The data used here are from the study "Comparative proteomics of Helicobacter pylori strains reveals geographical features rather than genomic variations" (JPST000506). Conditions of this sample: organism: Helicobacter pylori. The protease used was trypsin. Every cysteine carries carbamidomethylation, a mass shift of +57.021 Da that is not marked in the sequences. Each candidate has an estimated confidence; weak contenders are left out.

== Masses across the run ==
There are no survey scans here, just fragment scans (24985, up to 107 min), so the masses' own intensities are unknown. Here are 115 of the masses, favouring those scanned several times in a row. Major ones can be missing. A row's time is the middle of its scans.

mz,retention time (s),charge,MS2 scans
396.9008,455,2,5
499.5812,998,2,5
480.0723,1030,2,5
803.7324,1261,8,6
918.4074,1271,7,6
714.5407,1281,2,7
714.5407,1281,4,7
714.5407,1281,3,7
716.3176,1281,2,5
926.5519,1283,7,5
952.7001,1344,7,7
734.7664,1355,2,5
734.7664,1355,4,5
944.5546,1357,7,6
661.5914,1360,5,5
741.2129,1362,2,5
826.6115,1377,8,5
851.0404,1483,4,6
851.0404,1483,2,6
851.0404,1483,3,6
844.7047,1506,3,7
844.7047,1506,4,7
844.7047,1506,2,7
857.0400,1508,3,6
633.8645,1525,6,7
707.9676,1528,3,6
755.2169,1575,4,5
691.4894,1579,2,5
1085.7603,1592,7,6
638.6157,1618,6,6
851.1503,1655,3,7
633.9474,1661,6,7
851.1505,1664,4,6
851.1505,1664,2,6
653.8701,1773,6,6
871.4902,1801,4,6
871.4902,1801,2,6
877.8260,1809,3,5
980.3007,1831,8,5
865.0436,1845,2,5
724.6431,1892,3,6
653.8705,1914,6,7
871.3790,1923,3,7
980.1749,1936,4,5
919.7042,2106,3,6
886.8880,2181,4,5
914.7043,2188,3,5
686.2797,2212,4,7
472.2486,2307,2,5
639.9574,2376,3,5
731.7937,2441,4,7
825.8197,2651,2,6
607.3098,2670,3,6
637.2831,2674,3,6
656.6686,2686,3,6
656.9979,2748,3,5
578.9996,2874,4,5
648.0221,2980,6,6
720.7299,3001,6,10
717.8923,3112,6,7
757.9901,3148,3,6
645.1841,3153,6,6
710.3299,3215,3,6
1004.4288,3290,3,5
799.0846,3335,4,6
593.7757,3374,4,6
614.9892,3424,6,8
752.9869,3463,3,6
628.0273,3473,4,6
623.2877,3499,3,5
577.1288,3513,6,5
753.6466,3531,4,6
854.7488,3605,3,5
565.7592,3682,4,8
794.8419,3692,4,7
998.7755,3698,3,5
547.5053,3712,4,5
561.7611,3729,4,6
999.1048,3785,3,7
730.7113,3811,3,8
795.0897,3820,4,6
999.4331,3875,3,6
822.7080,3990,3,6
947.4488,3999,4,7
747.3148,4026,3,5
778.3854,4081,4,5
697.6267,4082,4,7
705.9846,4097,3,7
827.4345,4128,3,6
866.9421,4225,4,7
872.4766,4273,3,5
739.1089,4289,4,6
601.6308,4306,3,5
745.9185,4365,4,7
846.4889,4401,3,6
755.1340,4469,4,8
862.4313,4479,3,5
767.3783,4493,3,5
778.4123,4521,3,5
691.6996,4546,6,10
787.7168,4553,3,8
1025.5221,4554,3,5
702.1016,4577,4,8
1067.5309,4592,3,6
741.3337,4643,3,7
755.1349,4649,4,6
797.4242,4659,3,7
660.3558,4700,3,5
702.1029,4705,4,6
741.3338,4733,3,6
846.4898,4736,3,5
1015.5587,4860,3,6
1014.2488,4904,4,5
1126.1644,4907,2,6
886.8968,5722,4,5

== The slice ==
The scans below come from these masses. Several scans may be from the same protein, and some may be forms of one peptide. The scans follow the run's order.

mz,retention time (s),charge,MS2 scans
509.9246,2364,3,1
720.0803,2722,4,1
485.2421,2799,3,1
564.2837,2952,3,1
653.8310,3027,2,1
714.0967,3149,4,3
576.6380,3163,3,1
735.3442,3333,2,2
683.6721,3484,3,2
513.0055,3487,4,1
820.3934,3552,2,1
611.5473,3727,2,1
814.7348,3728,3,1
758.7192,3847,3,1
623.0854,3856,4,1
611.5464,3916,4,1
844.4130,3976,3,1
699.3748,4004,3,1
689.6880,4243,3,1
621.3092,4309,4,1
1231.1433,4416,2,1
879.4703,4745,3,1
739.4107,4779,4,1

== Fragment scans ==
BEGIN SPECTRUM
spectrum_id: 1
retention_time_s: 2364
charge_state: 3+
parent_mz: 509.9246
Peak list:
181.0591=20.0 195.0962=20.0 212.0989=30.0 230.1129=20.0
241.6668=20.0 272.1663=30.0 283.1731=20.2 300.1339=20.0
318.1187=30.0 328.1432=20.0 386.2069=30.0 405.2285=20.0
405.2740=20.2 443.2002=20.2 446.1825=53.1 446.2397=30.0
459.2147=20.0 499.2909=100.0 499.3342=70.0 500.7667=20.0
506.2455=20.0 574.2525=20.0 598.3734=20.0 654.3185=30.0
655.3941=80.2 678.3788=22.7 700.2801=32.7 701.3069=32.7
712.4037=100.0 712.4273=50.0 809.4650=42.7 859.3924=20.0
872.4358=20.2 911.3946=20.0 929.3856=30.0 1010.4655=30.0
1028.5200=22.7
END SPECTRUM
Matched peaks: 272.1663 -> y2, 386.2069 -> y3, 499.2909 -> y4, 598.3734 -> y5, 655.3941 -> y6, 712.4037 -> y7, 809.4650 -> y8, 405.2285 -> y8++, 318.1187 -> b2, 446.1825 -> b3, 574.2525 -> b4, 929.3856 -> b9, 700.2801 -> b6-H2O, 911.3946 -> b9-H2O, 1010.4655 -> b10-H2O, 212.0989 -> internal NP, 443.2002 -> internal WQQ
Best match: MWQQSGPGGVINPR picked at isotope +1, low; else MWEQSGPGGVINPR, very low
More than one sequence is compatible with the scan.

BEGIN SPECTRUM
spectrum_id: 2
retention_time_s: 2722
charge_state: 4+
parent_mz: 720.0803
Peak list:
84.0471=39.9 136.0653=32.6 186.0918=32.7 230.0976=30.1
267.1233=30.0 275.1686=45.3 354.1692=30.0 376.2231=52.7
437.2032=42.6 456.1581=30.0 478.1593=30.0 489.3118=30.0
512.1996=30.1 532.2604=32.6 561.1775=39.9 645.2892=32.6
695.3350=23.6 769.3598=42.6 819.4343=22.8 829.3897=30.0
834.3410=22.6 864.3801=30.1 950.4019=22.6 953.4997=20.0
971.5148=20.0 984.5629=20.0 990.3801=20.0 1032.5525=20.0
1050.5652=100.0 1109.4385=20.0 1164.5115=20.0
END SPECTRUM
Matched peaks: 275.1686 -> y2, 376.2231 -> y3, 489.3118 -> y4, 953.4997 -> y8, 1050.5652 -> y9, 186.0918 -> b2, 864.3801 -> b8, 1032.5525 -> y9-H2O, 645.2892 -> b6-NH3, 84.0471 -> imm(E-H2O)
Best match: ANAQNYTTQDFEENNSPYTAEITQK, high

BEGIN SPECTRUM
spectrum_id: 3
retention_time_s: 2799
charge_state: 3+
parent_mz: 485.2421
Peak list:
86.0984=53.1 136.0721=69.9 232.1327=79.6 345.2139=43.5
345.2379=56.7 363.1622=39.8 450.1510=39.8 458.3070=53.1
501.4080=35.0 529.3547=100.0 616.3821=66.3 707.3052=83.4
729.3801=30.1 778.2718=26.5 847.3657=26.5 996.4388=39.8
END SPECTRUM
Matched peaks: 232.1327 -> y2, 345.2139 -> y3, 458.3070 -> y4, 529.3547 -> y5, 616.3821 -> y6, 363.1622 -> b3, 707.3052 -> b7, 996.4388 -> b10, 729.3801 -> y7-H2O, 136.0721 -> a1, 86.0984 -> imm(L/I)
Best match: YAQSGAEMSALLGR, very high

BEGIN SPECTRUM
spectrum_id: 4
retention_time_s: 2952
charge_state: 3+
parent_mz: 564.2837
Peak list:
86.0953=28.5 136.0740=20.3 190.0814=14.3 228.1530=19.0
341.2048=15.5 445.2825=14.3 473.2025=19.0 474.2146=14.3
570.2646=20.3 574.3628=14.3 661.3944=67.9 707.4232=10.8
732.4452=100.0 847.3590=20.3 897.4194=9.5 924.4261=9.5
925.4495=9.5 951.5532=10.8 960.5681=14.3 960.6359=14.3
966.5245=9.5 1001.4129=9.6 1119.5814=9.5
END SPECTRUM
Matched peaks: 574.3628 -> y5, 661.3944 -> y6, 1119.5814 -> y10, 473.2025 -> b5, 86.0953 -> imm(L/I)
Best match: DGQTAVCNLASINLSK, high

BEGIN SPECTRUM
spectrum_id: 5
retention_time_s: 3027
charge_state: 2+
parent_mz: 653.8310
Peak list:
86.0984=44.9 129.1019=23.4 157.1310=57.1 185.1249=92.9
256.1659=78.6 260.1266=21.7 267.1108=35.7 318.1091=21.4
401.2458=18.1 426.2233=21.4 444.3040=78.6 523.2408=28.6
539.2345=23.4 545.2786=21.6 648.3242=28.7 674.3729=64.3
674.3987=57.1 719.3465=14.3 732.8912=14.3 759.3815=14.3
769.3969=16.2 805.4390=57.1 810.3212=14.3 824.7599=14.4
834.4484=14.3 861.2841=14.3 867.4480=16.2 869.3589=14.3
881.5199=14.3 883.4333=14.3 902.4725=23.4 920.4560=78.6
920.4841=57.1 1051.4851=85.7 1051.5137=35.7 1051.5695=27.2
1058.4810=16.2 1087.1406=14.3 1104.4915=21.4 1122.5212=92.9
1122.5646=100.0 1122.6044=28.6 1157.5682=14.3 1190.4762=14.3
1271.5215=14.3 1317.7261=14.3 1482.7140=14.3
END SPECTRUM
Matched peaks: 444.3040 -> y4, 674.3729 -> y6, 805.4390 -> y7, 920.4560 -> y8, 1051.4851 -> y9, 1122.5212 -> y10, 185.1249 -> b2, 256.1659 -> b3, 902.4725 -> y8-H2O, 1104.4915 -> y10-H2O, 157.1310 -> a2, 318.1091 -> internal AMD, 86.0984 -> imm(L/I)
Best match: AIAMDMTEGLVR, very high

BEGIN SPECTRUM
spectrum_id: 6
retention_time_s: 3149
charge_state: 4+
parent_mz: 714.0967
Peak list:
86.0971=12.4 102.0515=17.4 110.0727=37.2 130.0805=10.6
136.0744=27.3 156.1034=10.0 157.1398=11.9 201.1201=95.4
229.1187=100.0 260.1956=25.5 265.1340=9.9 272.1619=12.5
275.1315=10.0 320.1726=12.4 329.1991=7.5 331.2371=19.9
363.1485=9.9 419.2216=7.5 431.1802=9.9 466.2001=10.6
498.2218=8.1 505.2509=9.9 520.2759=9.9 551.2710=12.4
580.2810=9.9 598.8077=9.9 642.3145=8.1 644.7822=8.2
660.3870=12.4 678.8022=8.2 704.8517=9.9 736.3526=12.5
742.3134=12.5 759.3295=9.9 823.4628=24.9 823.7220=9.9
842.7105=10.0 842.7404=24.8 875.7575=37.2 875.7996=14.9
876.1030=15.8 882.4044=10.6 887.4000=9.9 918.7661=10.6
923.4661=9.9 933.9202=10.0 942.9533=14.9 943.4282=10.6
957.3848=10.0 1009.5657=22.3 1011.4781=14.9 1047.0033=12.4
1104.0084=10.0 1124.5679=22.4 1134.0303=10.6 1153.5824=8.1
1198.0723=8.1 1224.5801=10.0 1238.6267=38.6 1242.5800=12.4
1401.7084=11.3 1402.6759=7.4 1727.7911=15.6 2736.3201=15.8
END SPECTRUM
Matched peaks: 260.1956 -> y2, 331.2371 -> y3, 660.3870 -> y6, 823.4628 -> y7, 1009.5657 -> y8, 1124.5679 -> y9, 1238.6267 -> y10, 1401.7084 -> y11, 942.9533 -> y16++, 1011.4781 -> y17++, 1047.0033 -> y18++, 1104.0084 -> y19++, 736.3526 -> y19+++, 1153.5824 -> y20++, 823.7220 -> y21+++, 842.7404 -> y22+++, 875.7575 -> y23+++, 918.7661 -> y24+++, 229.1187 -> b2, 933.9202 -> y16-H2O++, 2736.3201 -> y24-H2O, 505.2509 -> b10-NH3++, 598.8077 -> b12-H2O++, 201.1201 -> a2, 272.1619 -> internal SIA, 86.0971 -> imm(L/I), 110.0727 -> imm(H), 136.0744 -> imm(Y), 876.1030 -> y23+++ isotope
Best match: VEVGYVNAHGTSTHYNDWYESIALK, very high

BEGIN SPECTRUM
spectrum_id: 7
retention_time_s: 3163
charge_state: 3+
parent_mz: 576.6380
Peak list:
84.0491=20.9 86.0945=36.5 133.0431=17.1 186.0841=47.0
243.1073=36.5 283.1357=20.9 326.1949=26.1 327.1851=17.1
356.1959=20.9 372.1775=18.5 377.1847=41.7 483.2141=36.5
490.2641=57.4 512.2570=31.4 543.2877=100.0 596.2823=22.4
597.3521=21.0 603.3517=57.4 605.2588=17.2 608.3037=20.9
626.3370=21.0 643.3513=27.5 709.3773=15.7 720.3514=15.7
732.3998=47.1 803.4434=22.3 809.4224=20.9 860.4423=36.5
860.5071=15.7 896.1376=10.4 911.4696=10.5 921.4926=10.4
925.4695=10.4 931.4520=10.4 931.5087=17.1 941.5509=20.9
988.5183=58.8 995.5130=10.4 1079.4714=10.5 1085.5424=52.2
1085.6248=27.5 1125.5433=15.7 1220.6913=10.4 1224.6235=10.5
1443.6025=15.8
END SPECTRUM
Matched peaks: 377.1847 -> y3, 490.2641 -> y4, 603.3517 -> y5, 732.3998 -> y6, 803.4434 -> y7, 860.4423 -> y8, 931.5087 -> y9, 988.5183 -> y10, 1085.5424 -> y11, 543.2877 -> y11++, 186.0841 -> b2, 243.1073 -> b3, 356.1959 -> b4, 643.3513 -> b7, 925.4695 -> b11, 1125.5433 -> b13, 512.2570 -> b6-H2O, 626.3370 -> b7-NH3, 86.0945 -> imm(L/I)
Best match: NAGLSSIPGAGAEILSDR, very high

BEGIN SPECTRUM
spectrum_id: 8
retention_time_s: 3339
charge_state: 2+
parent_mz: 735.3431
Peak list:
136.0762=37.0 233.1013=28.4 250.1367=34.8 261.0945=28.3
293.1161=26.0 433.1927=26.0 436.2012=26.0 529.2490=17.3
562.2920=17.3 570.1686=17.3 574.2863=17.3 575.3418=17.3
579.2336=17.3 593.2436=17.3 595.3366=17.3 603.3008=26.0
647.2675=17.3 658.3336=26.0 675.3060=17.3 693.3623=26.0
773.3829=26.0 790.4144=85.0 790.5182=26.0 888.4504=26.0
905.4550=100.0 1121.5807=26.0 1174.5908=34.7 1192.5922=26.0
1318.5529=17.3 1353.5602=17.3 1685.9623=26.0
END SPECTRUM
Matched peaks: 433.1927 -> y4, 693.3623 -> y6, 790.4144 -> y7, 905.4550 -> y8, 1192.5922 -> y10, 529.2490 -> y5-NH3, 773.3829 -> y7-NH3, 888.4504 -> y8-NH3, 1174.5908 -> y10-H2O, 261.0945 -> b2-NH3, 136.0762 -> imm(Y)
Best match: YNTWDPFLDNGK, high

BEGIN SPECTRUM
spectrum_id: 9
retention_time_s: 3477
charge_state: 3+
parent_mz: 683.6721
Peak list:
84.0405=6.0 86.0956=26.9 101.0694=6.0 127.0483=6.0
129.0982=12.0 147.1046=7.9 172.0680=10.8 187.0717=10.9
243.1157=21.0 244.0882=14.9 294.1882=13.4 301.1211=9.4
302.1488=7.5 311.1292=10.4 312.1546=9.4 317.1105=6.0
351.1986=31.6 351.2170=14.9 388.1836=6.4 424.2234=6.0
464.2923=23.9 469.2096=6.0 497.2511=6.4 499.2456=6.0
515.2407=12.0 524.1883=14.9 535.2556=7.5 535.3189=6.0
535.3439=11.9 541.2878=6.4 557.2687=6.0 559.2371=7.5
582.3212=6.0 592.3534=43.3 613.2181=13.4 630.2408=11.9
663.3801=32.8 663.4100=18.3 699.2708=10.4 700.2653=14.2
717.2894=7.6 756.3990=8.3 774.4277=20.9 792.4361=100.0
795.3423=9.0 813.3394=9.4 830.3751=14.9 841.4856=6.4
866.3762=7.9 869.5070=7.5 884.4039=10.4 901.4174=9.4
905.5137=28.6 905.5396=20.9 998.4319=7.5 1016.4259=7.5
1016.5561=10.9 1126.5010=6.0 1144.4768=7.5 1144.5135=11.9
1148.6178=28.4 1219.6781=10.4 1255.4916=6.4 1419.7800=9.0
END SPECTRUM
Matched peaks: 294.1882 -> y2, 351.1986 -> y3, 464.2923 -> y4, 535.3189 -> y5, 592.3534 -> y6, 663.3801 -> y7, 792.4361 -> y8, 905.5137 -> y9, 1148.6178 -> y11, 1219.6781 -> y12, 1419.7800 -> y14, 172.0680 -> b2, 243.1157 -> b3, 559.2371 -> b6, 630.2408 -> b7, 717.2894 -> b8, 830.3751 -> b9, 901.4174 -> b10, 1016.4259 -> b11, 1144.4768 -> b12, 774.4277 -> y8-H2O, 1016.5561 -> y10-NH3, 613.2181 -> b7-NH3, 699.2708 -> b8-H2O, 700.2653 -> b8-NH3, 813.3394 -> b9-NH3, 884.4039 -> b10-NH3, 998.4319 -> b11-H2O, 1126.5010 -> b12-H2O, 187.0717 -> internal DA, 301.1211 -> internal NDA, 317.1105 -> internal SND, 86.0956 -> imm(L/I), 101.0694 -> imm(Q)
Best match: GNASNDASLADQIEAGAIGFK, very high

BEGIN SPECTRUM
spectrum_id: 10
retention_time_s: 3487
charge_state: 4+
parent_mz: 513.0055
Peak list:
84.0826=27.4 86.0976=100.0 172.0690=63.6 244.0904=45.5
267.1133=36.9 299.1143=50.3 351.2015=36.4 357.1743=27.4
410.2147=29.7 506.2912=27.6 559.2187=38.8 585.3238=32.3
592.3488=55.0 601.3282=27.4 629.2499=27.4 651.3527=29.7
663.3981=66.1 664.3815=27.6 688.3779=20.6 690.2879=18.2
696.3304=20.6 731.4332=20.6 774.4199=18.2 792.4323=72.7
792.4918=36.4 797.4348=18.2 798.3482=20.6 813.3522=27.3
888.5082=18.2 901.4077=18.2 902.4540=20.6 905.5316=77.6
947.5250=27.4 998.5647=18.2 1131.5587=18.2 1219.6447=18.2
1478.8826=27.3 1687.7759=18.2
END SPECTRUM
The same neutral mass as scan 9, in a different charge state and at about the same time. The peaks in common include that scan's b2, b10, y3, y6, y8 and y9.
Matched peaks: 351.2015 -> y3, 592.3488 -> y6, 663.3981 -> y7, 792.4323 -> y8, 905.5316 -> y9, 1219.6447 -> y12, 172.0690 -> b2, 559.2187 -> b6, 901.4077 -> b10, 774.4199 -> y8-H2O, 888.5082 -> y9-NH3, 1131.5587 -> y11-NH3, 601.3282 -> y12-H2O++, 813.3522 -> b9-NH3, 244.0904 -> internal DQ, 357.1743 -> internal DQI, 84.0826 -> imm(K-NH3), 86.0976 -> imm(L/I)
Best match: GNASNDASLADQIEAGAIGFK, high

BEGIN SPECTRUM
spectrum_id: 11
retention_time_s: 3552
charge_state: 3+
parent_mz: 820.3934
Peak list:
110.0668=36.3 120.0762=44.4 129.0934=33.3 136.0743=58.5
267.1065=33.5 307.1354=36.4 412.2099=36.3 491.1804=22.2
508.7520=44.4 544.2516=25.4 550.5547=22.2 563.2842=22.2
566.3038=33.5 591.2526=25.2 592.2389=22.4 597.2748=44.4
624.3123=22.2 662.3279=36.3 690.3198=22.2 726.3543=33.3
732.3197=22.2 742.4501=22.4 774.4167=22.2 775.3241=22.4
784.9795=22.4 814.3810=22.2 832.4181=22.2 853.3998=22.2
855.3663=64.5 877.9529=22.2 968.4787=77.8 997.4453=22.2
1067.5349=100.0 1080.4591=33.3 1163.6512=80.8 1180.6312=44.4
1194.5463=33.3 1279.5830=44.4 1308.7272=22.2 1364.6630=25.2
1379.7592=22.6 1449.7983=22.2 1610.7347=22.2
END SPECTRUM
Matched peaks: 597.2748 -> y5, 726.3543 -> y6, 855.3663 -> y7, 968.4787 -> y8, 1067.5349 -> y9, 1180.6312 -> y10, 1308.7272 -> y12, 1379.7592 -> y13, 591.2526 -> b5, 690.3198 -> b6, 1080.4591 -> b10, 1279.5830 -> b13, 774.4167 -> y15-H2O++, 662.3279 -> a6, 814.3810 -> precursor-H2O+++, 136.0743 -> imm(Y)
Best match: DRN[+0.9840]GFVM[+15.9949]GEGAGALVLEEYESAK, high

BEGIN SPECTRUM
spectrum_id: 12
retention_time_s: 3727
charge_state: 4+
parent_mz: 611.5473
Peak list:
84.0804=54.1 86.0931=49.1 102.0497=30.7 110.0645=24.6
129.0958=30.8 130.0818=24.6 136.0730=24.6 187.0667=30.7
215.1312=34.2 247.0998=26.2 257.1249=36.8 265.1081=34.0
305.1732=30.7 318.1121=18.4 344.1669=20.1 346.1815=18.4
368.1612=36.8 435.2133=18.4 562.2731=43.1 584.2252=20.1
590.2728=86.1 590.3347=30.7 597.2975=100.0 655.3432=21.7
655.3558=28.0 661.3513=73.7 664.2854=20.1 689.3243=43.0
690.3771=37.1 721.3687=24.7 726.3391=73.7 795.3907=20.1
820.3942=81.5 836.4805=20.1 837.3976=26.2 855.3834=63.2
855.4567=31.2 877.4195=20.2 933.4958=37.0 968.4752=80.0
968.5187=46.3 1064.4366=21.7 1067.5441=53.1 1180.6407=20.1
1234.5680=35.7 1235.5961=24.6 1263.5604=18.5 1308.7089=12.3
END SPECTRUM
Matched peaks: 597.2975 -> y5, 726.3391 -> y6, 855.3834 -> y7, 968.4752 -> y8, 1067.5441 -> y9, 1180.6407 -> y10, 1308.7089 -> y12, 690.3771 -> y13++, 590.2728 -> b5, 689.3243 -> b6, 820.3942 -> b7, 877.4195 -> b8, 837.3976 -> y7-H2O, 368.1612 -> b3-H2O, 661.3513 -> a6, 257.1249 -> internal GAGA, 318.1121 -> internal MGE, 435.2133 -> internal GFVM, 84.0804 -> imm(K-NH3), 136.0730 -> imm(Y)
Best match: DRNGFVMGEGAGALVLEEYESAK picked at isotope +1, very high

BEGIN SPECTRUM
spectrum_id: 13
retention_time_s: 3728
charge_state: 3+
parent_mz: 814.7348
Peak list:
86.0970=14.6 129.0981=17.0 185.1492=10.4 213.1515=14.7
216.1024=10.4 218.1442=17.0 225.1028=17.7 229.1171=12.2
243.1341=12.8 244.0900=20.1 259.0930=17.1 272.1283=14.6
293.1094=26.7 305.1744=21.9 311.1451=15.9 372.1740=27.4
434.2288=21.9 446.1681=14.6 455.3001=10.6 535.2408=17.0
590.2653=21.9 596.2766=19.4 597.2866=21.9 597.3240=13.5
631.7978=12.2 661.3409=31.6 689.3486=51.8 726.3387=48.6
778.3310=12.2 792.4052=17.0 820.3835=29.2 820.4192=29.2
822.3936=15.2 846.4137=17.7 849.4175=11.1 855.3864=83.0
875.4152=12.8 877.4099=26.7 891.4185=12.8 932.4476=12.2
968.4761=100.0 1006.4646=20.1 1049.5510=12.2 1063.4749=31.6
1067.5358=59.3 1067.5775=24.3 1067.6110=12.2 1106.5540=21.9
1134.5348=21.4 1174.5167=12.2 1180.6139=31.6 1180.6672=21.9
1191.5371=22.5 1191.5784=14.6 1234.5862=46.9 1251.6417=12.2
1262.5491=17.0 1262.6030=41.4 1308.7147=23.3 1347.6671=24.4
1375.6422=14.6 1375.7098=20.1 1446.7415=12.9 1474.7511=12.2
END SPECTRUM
Compared with scan 11, this peptide measures about 16.98 Da lighter. Shared peaks include scan 11's y5, y6, y8, y9, y10 and y12. Moved by the same mass: that scan's b10 to 1063.4749.
Matched peaks: 218.1442 -> y2, 305.1744 -> y3, 434.2288 -> y4, 597.2866 -> y5, 726.3387 -> y6, 855.3864 -> y7, 968.4761 -> y8, 1067.5358 -> y9, 1180.6139 -> y10, 1251.6417 -> y11, 1308.7147 -> y12, 272.1283 -> b2, 590.2653 -> b5, 689.3486 -> b6, 820.3835 -> b7, 877.4099 -> b8, 1006.4646 -> b9, 1063.4749 -> b10, 1134.5348 -> b11, 1191.5371 -> b12, 596.2766 -> b12++, 1262.5491 -> b13, 631.7978 -> b13++, 1375.6422 -> b14, 1474.7511 -> b15, 1049.5510 -> y9-H2O, 1234.5862 -> y11-NH3, 1174.5167 -> b12-NH3, 661.3409 -> a6, 849.4175 -> a8, 1347.6671 -> a14, 1446.7415 -> a15, 243.1341 -> internal LE, 259.0930 -> internal EE, 535.2408 -> internal LEEY, 86.0970 -> imm(L/I)
Best match: DRNGFVMGEGAGALVLEEYESAK, very high

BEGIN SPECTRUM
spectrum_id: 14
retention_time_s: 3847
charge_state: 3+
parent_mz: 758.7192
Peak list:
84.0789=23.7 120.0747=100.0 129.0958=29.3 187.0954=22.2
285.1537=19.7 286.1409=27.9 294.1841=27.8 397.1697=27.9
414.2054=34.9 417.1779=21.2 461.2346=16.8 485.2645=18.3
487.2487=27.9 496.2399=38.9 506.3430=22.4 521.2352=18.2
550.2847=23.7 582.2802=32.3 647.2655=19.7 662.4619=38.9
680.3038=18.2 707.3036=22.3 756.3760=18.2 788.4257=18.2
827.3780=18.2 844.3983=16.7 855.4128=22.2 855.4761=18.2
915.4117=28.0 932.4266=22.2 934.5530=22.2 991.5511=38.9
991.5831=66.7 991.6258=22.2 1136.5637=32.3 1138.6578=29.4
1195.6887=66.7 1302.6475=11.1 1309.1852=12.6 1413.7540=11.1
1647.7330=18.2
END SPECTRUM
Matched peaks: 294.1841 -> y2, 506.3430 -> y4, 934.5530 -> y9, 991.5511 -> y10, 1138.6578 -> y11, 1195.6887 -> y12, 414.2054 -> b4, 932.4266 -> b9, 1136.5637 -> b11, 397.1697 -> b4-NH3, 496.2399 -> b5-NH3, 827.3780 -> b8-H2O, 915.4117 -> b9-NH3, 286.1409 -> internal VDA
Best match: QVDAVMSNSFGFGGTNGVVIFK, high

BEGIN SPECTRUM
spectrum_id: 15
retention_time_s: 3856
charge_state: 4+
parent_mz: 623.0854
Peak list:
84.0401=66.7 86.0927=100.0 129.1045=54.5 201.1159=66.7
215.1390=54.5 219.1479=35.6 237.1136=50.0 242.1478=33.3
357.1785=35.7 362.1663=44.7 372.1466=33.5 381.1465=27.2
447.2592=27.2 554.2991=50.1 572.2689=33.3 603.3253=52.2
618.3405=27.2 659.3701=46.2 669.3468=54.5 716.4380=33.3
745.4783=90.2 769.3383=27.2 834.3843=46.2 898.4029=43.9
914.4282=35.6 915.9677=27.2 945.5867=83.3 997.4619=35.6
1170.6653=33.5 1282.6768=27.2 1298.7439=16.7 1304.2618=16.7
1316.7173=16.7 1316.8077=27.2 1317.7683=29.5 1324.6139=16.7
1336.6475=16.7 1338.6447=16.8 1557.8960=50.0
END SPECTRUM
Matched peaks: 745.4783 -> y6, 945.5867 -> y8, 1316.7173 -> y11, 1557.8960 -> y13, 362.1663 -> b3, 603.3253 -> b5, 716.4380 -> b6, 129.1045 -> y1-H2O, 1298.7439 -> y11-H2O, 914.4282 -> b8-H2O, 219.1479 -> a2, 357.1785 -> internal DIQ
Best match: VFDIQITDLQNEQTVSEILRK, high

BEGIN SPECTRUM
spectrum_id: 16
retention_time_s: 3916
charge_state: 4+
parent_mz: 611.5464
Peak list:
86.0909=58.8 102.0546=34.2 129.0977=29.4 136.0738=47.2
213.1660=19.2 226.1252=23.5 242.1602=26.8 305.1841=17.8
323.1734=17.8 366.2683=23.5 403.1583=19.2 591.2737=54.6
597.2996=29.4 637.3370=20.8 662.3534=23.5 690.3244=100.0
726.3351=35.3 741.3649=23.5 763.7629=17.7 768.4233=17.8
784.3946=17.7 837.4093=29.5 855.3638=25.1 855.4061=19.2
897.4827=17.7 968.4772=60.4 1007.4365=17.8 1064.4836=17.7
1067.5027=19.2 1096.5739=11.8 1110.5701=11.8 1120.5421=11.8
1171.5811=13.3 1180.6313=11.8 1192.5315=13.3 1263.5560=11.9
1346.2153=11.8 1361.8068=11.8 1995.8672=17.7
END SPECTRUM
Compared with scan 13, the neutral mass is about 0.97 Da heavier. Shared peaks include that scan's y5, y6, y8 and y10. Moved by the same mass: scan 13's b6 to 690.3244, b9 to 1007.4365, b12 to 1192.5315.
Matched peaks: 305.1841 -> y3, 597.2996 -> y5, 726.3351 -> y6, 855.3638 -> y7, 968.4772 -> y8, 1067.5027 -> y9, 1180.6313 -> y10, 591.2737 -> b5, 690.3244 -> b6, 1007.4365 -> b9, 1064.4836 -> b10, 1192.5315 -> b12, 1263.5560 -> b13, 213.1660 -> internal LV, 102.0546 -> imm(E), 136.0738 -> imm(Y)
Best match: DRN[+0.9840]GFVMGEGAGALVLEEYESAK, high

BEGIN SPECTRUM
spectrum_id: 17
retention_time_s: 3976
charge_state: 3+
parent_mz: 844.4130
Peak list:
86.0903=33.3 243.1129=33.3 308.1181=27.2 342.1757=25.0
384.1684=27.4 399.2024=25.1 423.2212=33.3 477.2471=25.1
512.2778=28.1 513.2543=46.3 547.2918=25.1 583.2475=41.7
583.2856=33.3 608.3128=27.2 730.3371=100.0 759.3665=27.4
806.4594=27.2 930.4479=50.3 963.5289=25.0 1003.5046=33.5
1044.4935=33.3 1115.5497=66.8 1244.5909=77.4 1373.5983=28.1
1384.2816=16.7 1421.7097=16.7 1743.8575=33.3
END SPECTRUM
Matched peaks: 423.2212 -> y3, 583.2475 -> y4, 730.3371 -> y5, 930.4479 -> y7, 1044.4935 -> y8, 1115.5497 -> y9, 1244.5909 -> y10, 1003.5046 -> b12
Best match: MGVSSGSGIGGLGNIEANSIFCFEK, high

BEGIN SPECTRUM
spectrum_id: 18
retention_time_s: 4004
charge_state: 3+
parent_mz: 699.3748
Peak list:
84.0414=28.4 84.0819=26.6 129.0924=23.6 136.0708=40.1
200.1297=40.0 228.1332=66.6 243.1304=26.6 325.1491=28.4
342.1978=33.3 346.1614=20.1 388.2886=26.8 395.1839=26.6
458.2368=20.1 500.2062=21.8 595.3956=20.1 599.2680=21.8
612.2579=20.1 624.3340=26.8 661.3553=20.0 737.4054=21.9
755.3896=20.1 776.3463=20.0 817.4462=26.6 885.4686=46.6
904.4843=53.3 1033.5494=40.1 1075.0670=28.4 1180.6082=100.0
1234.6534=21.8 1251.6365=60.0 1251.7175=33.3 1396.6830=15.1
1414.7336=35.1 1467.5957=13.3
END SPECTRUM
Matched peaks: 388.2886 -> y3, 817.4462 -> y7, 904.4843 -> y8, 1033.5494 -> y9, 1180.6082 -> y10, 1251.6365 -> y11, 1414.7336 -> y12, 885.4686 -> y15++, 228.1332 -> b3, 1234.6534 -> y11-NH3, 1396.6830 -> y12-H2O, 755.3896 -> y13-H2O++, 84.0819 -> imm(K-NH3)
Best match: GAVVELLYAFESGNEEIKK, very high

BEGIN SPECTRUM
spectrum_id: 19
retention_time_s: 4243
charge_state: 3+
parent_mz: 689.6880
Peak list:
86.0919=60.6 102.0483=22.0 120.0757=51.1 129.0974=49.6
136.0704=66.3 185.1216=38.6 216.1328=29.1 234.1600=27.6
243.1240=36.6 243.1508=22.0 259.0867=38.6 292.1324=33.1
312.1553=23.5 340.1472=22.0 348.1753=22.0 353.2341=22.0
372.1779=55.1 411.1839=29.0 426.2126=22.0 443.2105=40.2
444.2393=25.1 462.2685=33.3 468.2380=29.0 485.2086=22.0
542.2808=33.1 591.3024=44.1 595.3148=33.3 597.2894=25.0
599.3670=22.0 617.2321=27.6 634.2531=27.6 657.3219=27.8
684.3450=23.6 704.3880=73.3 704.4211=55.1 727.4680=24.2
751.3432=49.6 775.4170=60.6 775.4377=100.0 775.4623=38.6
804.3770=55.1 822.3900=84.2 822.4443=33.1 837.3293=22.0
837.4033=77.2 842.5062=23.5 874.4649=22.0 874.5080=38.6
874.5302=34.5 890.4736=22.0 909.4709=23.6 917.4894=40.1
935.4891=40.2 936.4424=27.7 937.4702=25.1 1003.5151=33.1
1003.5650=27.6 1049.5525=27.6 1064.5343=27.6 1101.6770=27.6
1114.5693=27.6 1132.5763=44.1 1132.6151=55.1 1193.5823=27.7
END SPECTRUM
Matched peaks: 462.2685 -> y4, 591.3024 -> y5, 704.3880 -> y6, 775.4170 -> y7, 874.5080 -> y8, 1003.5151 -> y9, 1132.5763 -> y10, 292.1324 -> b2, 751.3432 -> b6, 822.3900 -> b7, 935.4891 -> b8, 1064.5343 -> b9, 1193.5823 -> b10, 216.1328 -> y2-H2O, 444.2393 -> y4-H2O, 1114.5693 -> y10-H2O, 634.2531 -> b5-H2O, 804.3770 -> b7-H2O, 917.4894 -> b8-H2O, 136.0704 -> a1, 372.1779 -> internal IEE
Best match: YQCSIVAIEEVALEEVSK, very high

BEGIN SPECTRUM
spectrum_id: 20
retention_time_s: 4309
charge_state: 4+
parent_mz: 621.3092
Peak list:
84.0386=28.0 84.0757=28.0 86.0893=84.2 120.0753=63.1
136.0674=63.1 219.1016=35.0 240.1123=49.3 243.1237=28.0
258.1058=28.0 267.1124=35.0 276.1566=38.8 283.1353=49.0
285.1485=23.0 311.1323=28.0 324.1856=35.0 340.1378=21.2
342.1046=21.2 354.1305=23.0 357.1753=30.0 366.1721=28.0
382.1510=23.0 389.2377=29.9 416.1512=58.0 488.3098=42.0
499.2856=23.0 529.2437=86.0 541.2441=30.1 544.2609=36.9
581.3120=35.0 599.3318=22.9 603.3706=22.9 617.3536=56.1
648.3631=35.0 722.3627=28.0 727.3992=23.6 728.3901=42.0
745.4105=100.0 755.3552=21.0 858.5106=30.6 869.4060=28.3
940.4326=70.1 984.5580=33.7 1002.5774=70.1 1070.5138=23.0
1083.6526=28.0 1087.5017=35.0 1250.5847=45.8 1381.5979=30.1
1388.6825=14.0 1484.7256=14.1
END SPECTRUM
Matched peaks: 276.1566 -> y2, 389.2377 -> y3, 488.3098 -> y4, 617.3536 -> y5, 745.4105 -> y6, 858.5106 -> y7, 1002.5774 -> y9, 416.1512 -> b3, 529.2437 -> b4, 755.3552 -> b6, 869.4060 -> b7, 940.4326 -> b8, 1087.5017 -> b9, 544.2609 -> b9++, 1250.5847 -> b10, 1381.5979 -> b11, 599.3318 -> y5-H2O, 727.3992 -> y6-H2O, 728.3901 -> y6-NH3, 984.5580 -> y9-H2O, 1083.6526 -> y10-H2O, 357.1753 -> internal QEV
Best match: YDHIPENAFYMVGSIQEVLEK, very high

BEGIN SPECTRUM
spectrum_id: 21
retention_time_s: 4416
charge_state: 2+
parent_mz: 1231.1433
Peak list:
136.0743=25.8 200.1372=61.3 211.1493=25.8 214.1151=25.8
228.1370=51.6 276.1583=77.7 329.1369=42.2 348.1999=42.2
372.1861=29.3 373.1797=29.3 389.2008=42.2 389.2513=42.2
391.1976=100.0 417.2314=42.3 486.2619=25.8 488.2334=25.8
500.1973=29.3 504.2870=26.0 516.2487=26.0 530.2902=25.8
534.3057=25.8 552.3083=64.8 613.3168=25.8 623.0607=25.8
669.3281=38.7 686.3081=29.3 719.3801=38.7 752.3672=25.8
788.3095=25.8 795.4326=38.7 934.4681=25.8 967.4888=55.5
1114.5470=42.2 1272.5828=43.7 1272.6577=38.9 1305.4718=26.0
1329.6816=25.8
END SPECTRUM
Matched peaks: 276.1583 -> y2, 389.2513 -> y3, 552.3083 -> y4, 795.4326 -> y7, 967.4888 -> y9, 1114.5470 -> y10, 228.1370 -> b2, 391.1976 -> b3, 504.2870 -> b4, 534.3057 -> y4-H2O, 1329.6816 -> b13-H2O, 200.1372 -> a2, 348.1999 -> internal YLA, 373.1797 -> internal AAET, 136.0743 -> imm(Y)
Best match: NLYLAAETEALSAFGDGSVYLEK, high

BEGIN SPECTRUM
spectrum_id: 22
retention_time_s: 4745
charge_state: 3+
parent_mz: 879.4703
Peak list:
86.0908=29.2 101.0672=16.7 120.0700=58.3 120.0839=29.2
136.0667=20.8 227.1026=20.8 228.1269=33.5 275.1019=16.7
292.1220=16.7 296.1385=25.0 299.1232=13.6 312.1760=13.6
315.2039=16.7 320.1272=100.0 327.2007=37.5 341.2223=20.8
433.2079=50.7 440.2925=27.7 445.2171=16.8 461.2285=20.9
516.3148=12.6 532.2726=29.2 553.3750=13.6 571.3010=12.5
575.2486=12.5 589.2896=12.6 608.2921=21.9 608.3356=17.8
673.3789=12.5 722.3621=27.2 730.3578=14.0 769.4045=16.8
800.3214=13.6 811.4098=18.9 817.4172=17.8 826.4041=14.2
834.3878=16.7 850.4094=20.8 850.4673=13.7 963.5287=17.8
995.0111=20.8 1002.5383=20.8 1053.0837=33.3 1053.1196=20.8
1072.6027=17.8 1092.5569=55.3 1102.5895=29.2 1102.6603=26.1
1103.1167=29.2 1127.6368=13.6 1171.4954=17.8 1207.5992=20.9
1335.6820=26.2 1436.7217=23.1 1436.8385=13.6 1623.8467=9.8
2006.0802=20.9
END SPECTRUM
Matched peaks: 461.2285 -> y4, 608.2921 -> y5, 722.3621 -> y6, 850.4094 -> y7, 963.5287 -> y8, 1092.5569 -> y9, 1207.5992 -> y10, 1335.6820 -> y11, 1436.7217 -> y12, 826.4041 -> y14++, 2006.0802 -> y17, 1053.0837 -> y18++, 1102.5895 -> y19++, 320.1272 -> b3, 433.2079 -> b4, 532.2726 -> b5, 1072.6027 -> b10, 101.0672 -> y2-NH3++, 296.1385 -> y5-NH3++, 817.4172 -> y14-H2O++, 995.0111 -> y17-NH3++, 292.1220 -> a3, 327.2007 -> internal VVQ, 341.2223 -> internal VQL, 440.2925 -> internal IVVQ, 120.0839 -> imm(F)
Best match: DGFIVVQLISQTKDELQNFNEAK, very high

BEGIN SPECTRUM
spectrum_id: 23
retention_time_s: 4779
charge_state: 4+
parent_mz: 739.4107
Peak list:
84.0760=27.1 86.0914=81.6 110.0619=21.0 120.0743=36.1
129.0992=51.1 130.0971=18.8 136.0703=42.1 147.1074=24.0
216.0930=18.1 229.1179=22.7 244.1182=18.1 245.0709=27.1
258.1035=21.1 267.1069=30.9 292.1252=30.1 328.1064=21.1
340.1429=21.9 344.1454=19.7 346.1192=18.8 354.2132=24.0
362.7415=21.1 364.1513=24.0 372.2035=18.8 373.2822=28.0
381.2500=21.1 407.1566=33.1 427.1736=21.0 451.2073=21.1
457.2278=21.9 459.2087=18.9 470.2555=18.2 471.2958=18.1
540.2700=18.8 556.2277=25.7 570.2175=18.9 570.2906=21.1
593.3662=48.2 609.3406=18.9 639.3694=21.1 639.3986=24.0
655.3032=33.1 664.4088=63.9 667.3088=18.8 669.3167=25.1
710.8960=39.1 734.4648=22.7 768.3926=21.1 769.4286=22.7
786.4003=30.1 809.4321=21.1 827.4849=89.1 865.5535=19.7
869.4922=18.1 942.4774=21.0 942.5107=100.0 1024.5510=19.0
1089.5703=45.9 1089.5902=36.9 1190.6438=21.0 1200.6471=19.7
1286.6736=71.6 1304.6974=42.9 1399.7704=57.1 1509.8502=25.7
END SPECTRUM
Matched peaks: 147.1074 -> y1, 373.2822 -> y3, 593.3662 -> y5, 664.4088 -> y6, 827.4849 -> y7, 942.4774 -> y8, 1089.5703 -> y9, 1190.6438 -> y10, 1304.6974 -> y11, 809.4321 -> y14++, 639.3694 -> b6, 865.5535 -> b8, 769.4286 -> b14++, 129.0992 -> y1-H2O, 1286.6736 -> y11-H2O, 1399.7704 -> y12-H2O, 354.2132 -> b3-H2O, 734.4648 -> b7-H2O, 710.8960 -> b13-H2O++, 292.1252 -> internal YAG, 344.1454 -> internal DLD, 364.1513 -> internal TFD, 381.2500 -> internal PAVI, 407.1566 -> internal DYAG, 457.2278 -> internal LDLD, 459.2087 -> internal LDET
Best match: DKKPAVILDLDETVLNTFDYAGYLIK, very high

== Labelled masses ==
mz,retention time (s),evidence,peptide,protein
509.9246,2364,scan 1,MWQQSGPGGVINPR picked at isotope +1 (uncertain),"a variant or close relative of Outer membrane beta-barrel protein HofC (A0A1Q9JBT2), if the peptide is right"
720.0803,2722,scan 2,ANAQNYTTQDFEENNSPYTAEITQK,Peptidylprolyl isomerase (A0A7K1P075)
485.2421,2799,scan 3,YAQSGAEMSALLGR,atpD
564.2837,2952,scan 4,DGQTAVCNLASINLSK,nrdA
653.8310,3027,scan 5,AIAMDMTEGLVR,atpD
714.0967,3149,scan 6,VEVGYVNAHGTSTHYNDWYESIALK,3-oxoacyl-[acyl-carrier-protein] synthase 2 (A0AB37UZL3)
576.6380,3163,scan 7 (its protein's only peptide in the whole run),NAGLSSIPGAGAEILSDR,mqnC (rests on one peptide)
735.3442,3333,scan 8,YNTWDPFLDNGK,Outer membrane beta-barrel protein HofC (A0A1Q9JBT2)
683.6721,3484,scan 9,GNASNDASLADQIEAGAIGFK,ureB
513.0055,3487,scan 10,GNASNDASLADQIEAGAIGFK,ureB
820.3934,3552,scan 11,DRN[+0.9840]GFVM[+15.9949]GEGAGALVLEEYESAK,3-oxoacyl-[acyl-carrier-protein] synthase 2 (A0AB37UZL3)
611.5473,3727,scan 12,DRNGFVMGEGAGALVLEEYESAK picked at isotope +1,3-oxoacyl-[acyl-carrier-protein] synthase 2 (A0AB37UZL3)
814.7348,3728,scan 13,DRNGFVMGEGAGALVLEEYESAK,3-oxoacyl-[acyl-carrier-protein] synthase 2 (A0AB37UZL3)
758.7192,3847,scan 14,QVDAVMSNSFGFGGTNGVVIFK,3-oxoacyl-[acyl-carrier-protein] synthase 2 (A0AB37UZL3)
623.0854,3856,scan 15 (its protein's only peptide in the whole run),VFDIQITDLQNEQTVSEILRK,Cag pathogenicity island protein (A0ABD4B454) (rests on one peptide)
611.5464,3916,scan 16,DRN[+0.9840]GFVMGEGAGALVLEEYESAK,3-oxoacyl-[acyl-carrier-protein] synthase 2 (A0AB37UZL3)
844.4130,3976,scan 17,MGVSSGSGIGGLGNIEANSIFCFEK,3-oxoacyl-[acyl-carrier-protein] synthase 2 (A0AB37UZL3)
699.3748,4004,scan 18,GAVVELLYAFESGNEEIKK,nusB
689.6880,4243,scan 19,YQCSIVAIEEVALEEVSK,gtaB
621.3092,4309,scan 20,YDHIPENAFYMVGSIQEVLEK,atpD
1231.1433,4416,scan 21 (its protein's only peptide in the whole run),NLYLAAETEALSAFGDGSVYLEK,Biotin carboxylase (A0A3N5DD14) (rests on one peptide)
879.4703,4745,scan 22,DGFIVVQLISQTKDELQNFNEAK,Peptidylprolyl isomerase (A0A7K1P075)
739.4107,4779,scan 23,DKKPAVILDLDETVLNTFDYAGYLIK,"5'-nucleotidase, lipoprotein e(P4) family (A0ABD7CDB6)"

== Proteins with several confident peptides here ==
- Scans 2 and 22: 2 peptides of Peptidylprolyl isomerase (F7218_04270, A0A7K1P075). These scans cover residues 297-321 and 338-360 of its 487 residues.
- Scans 3, 5 and 20: 3 peptides of ATP synthase subunit beta (atpD, Q9ZK81). These scans cover residues 59-70, 254-267 and 442-462 of its 469 residues.
- Scans 6, 11, 12, 13, 14, 16 and 17: 4 peptides of 3-oxoacyl-[acyl-carrier-protein] synthase 2 (EC547_02795, A0AB37UZL3). These scans cover residues 104-128, 229-251, 296-320 and 389-410 of its 412 residues.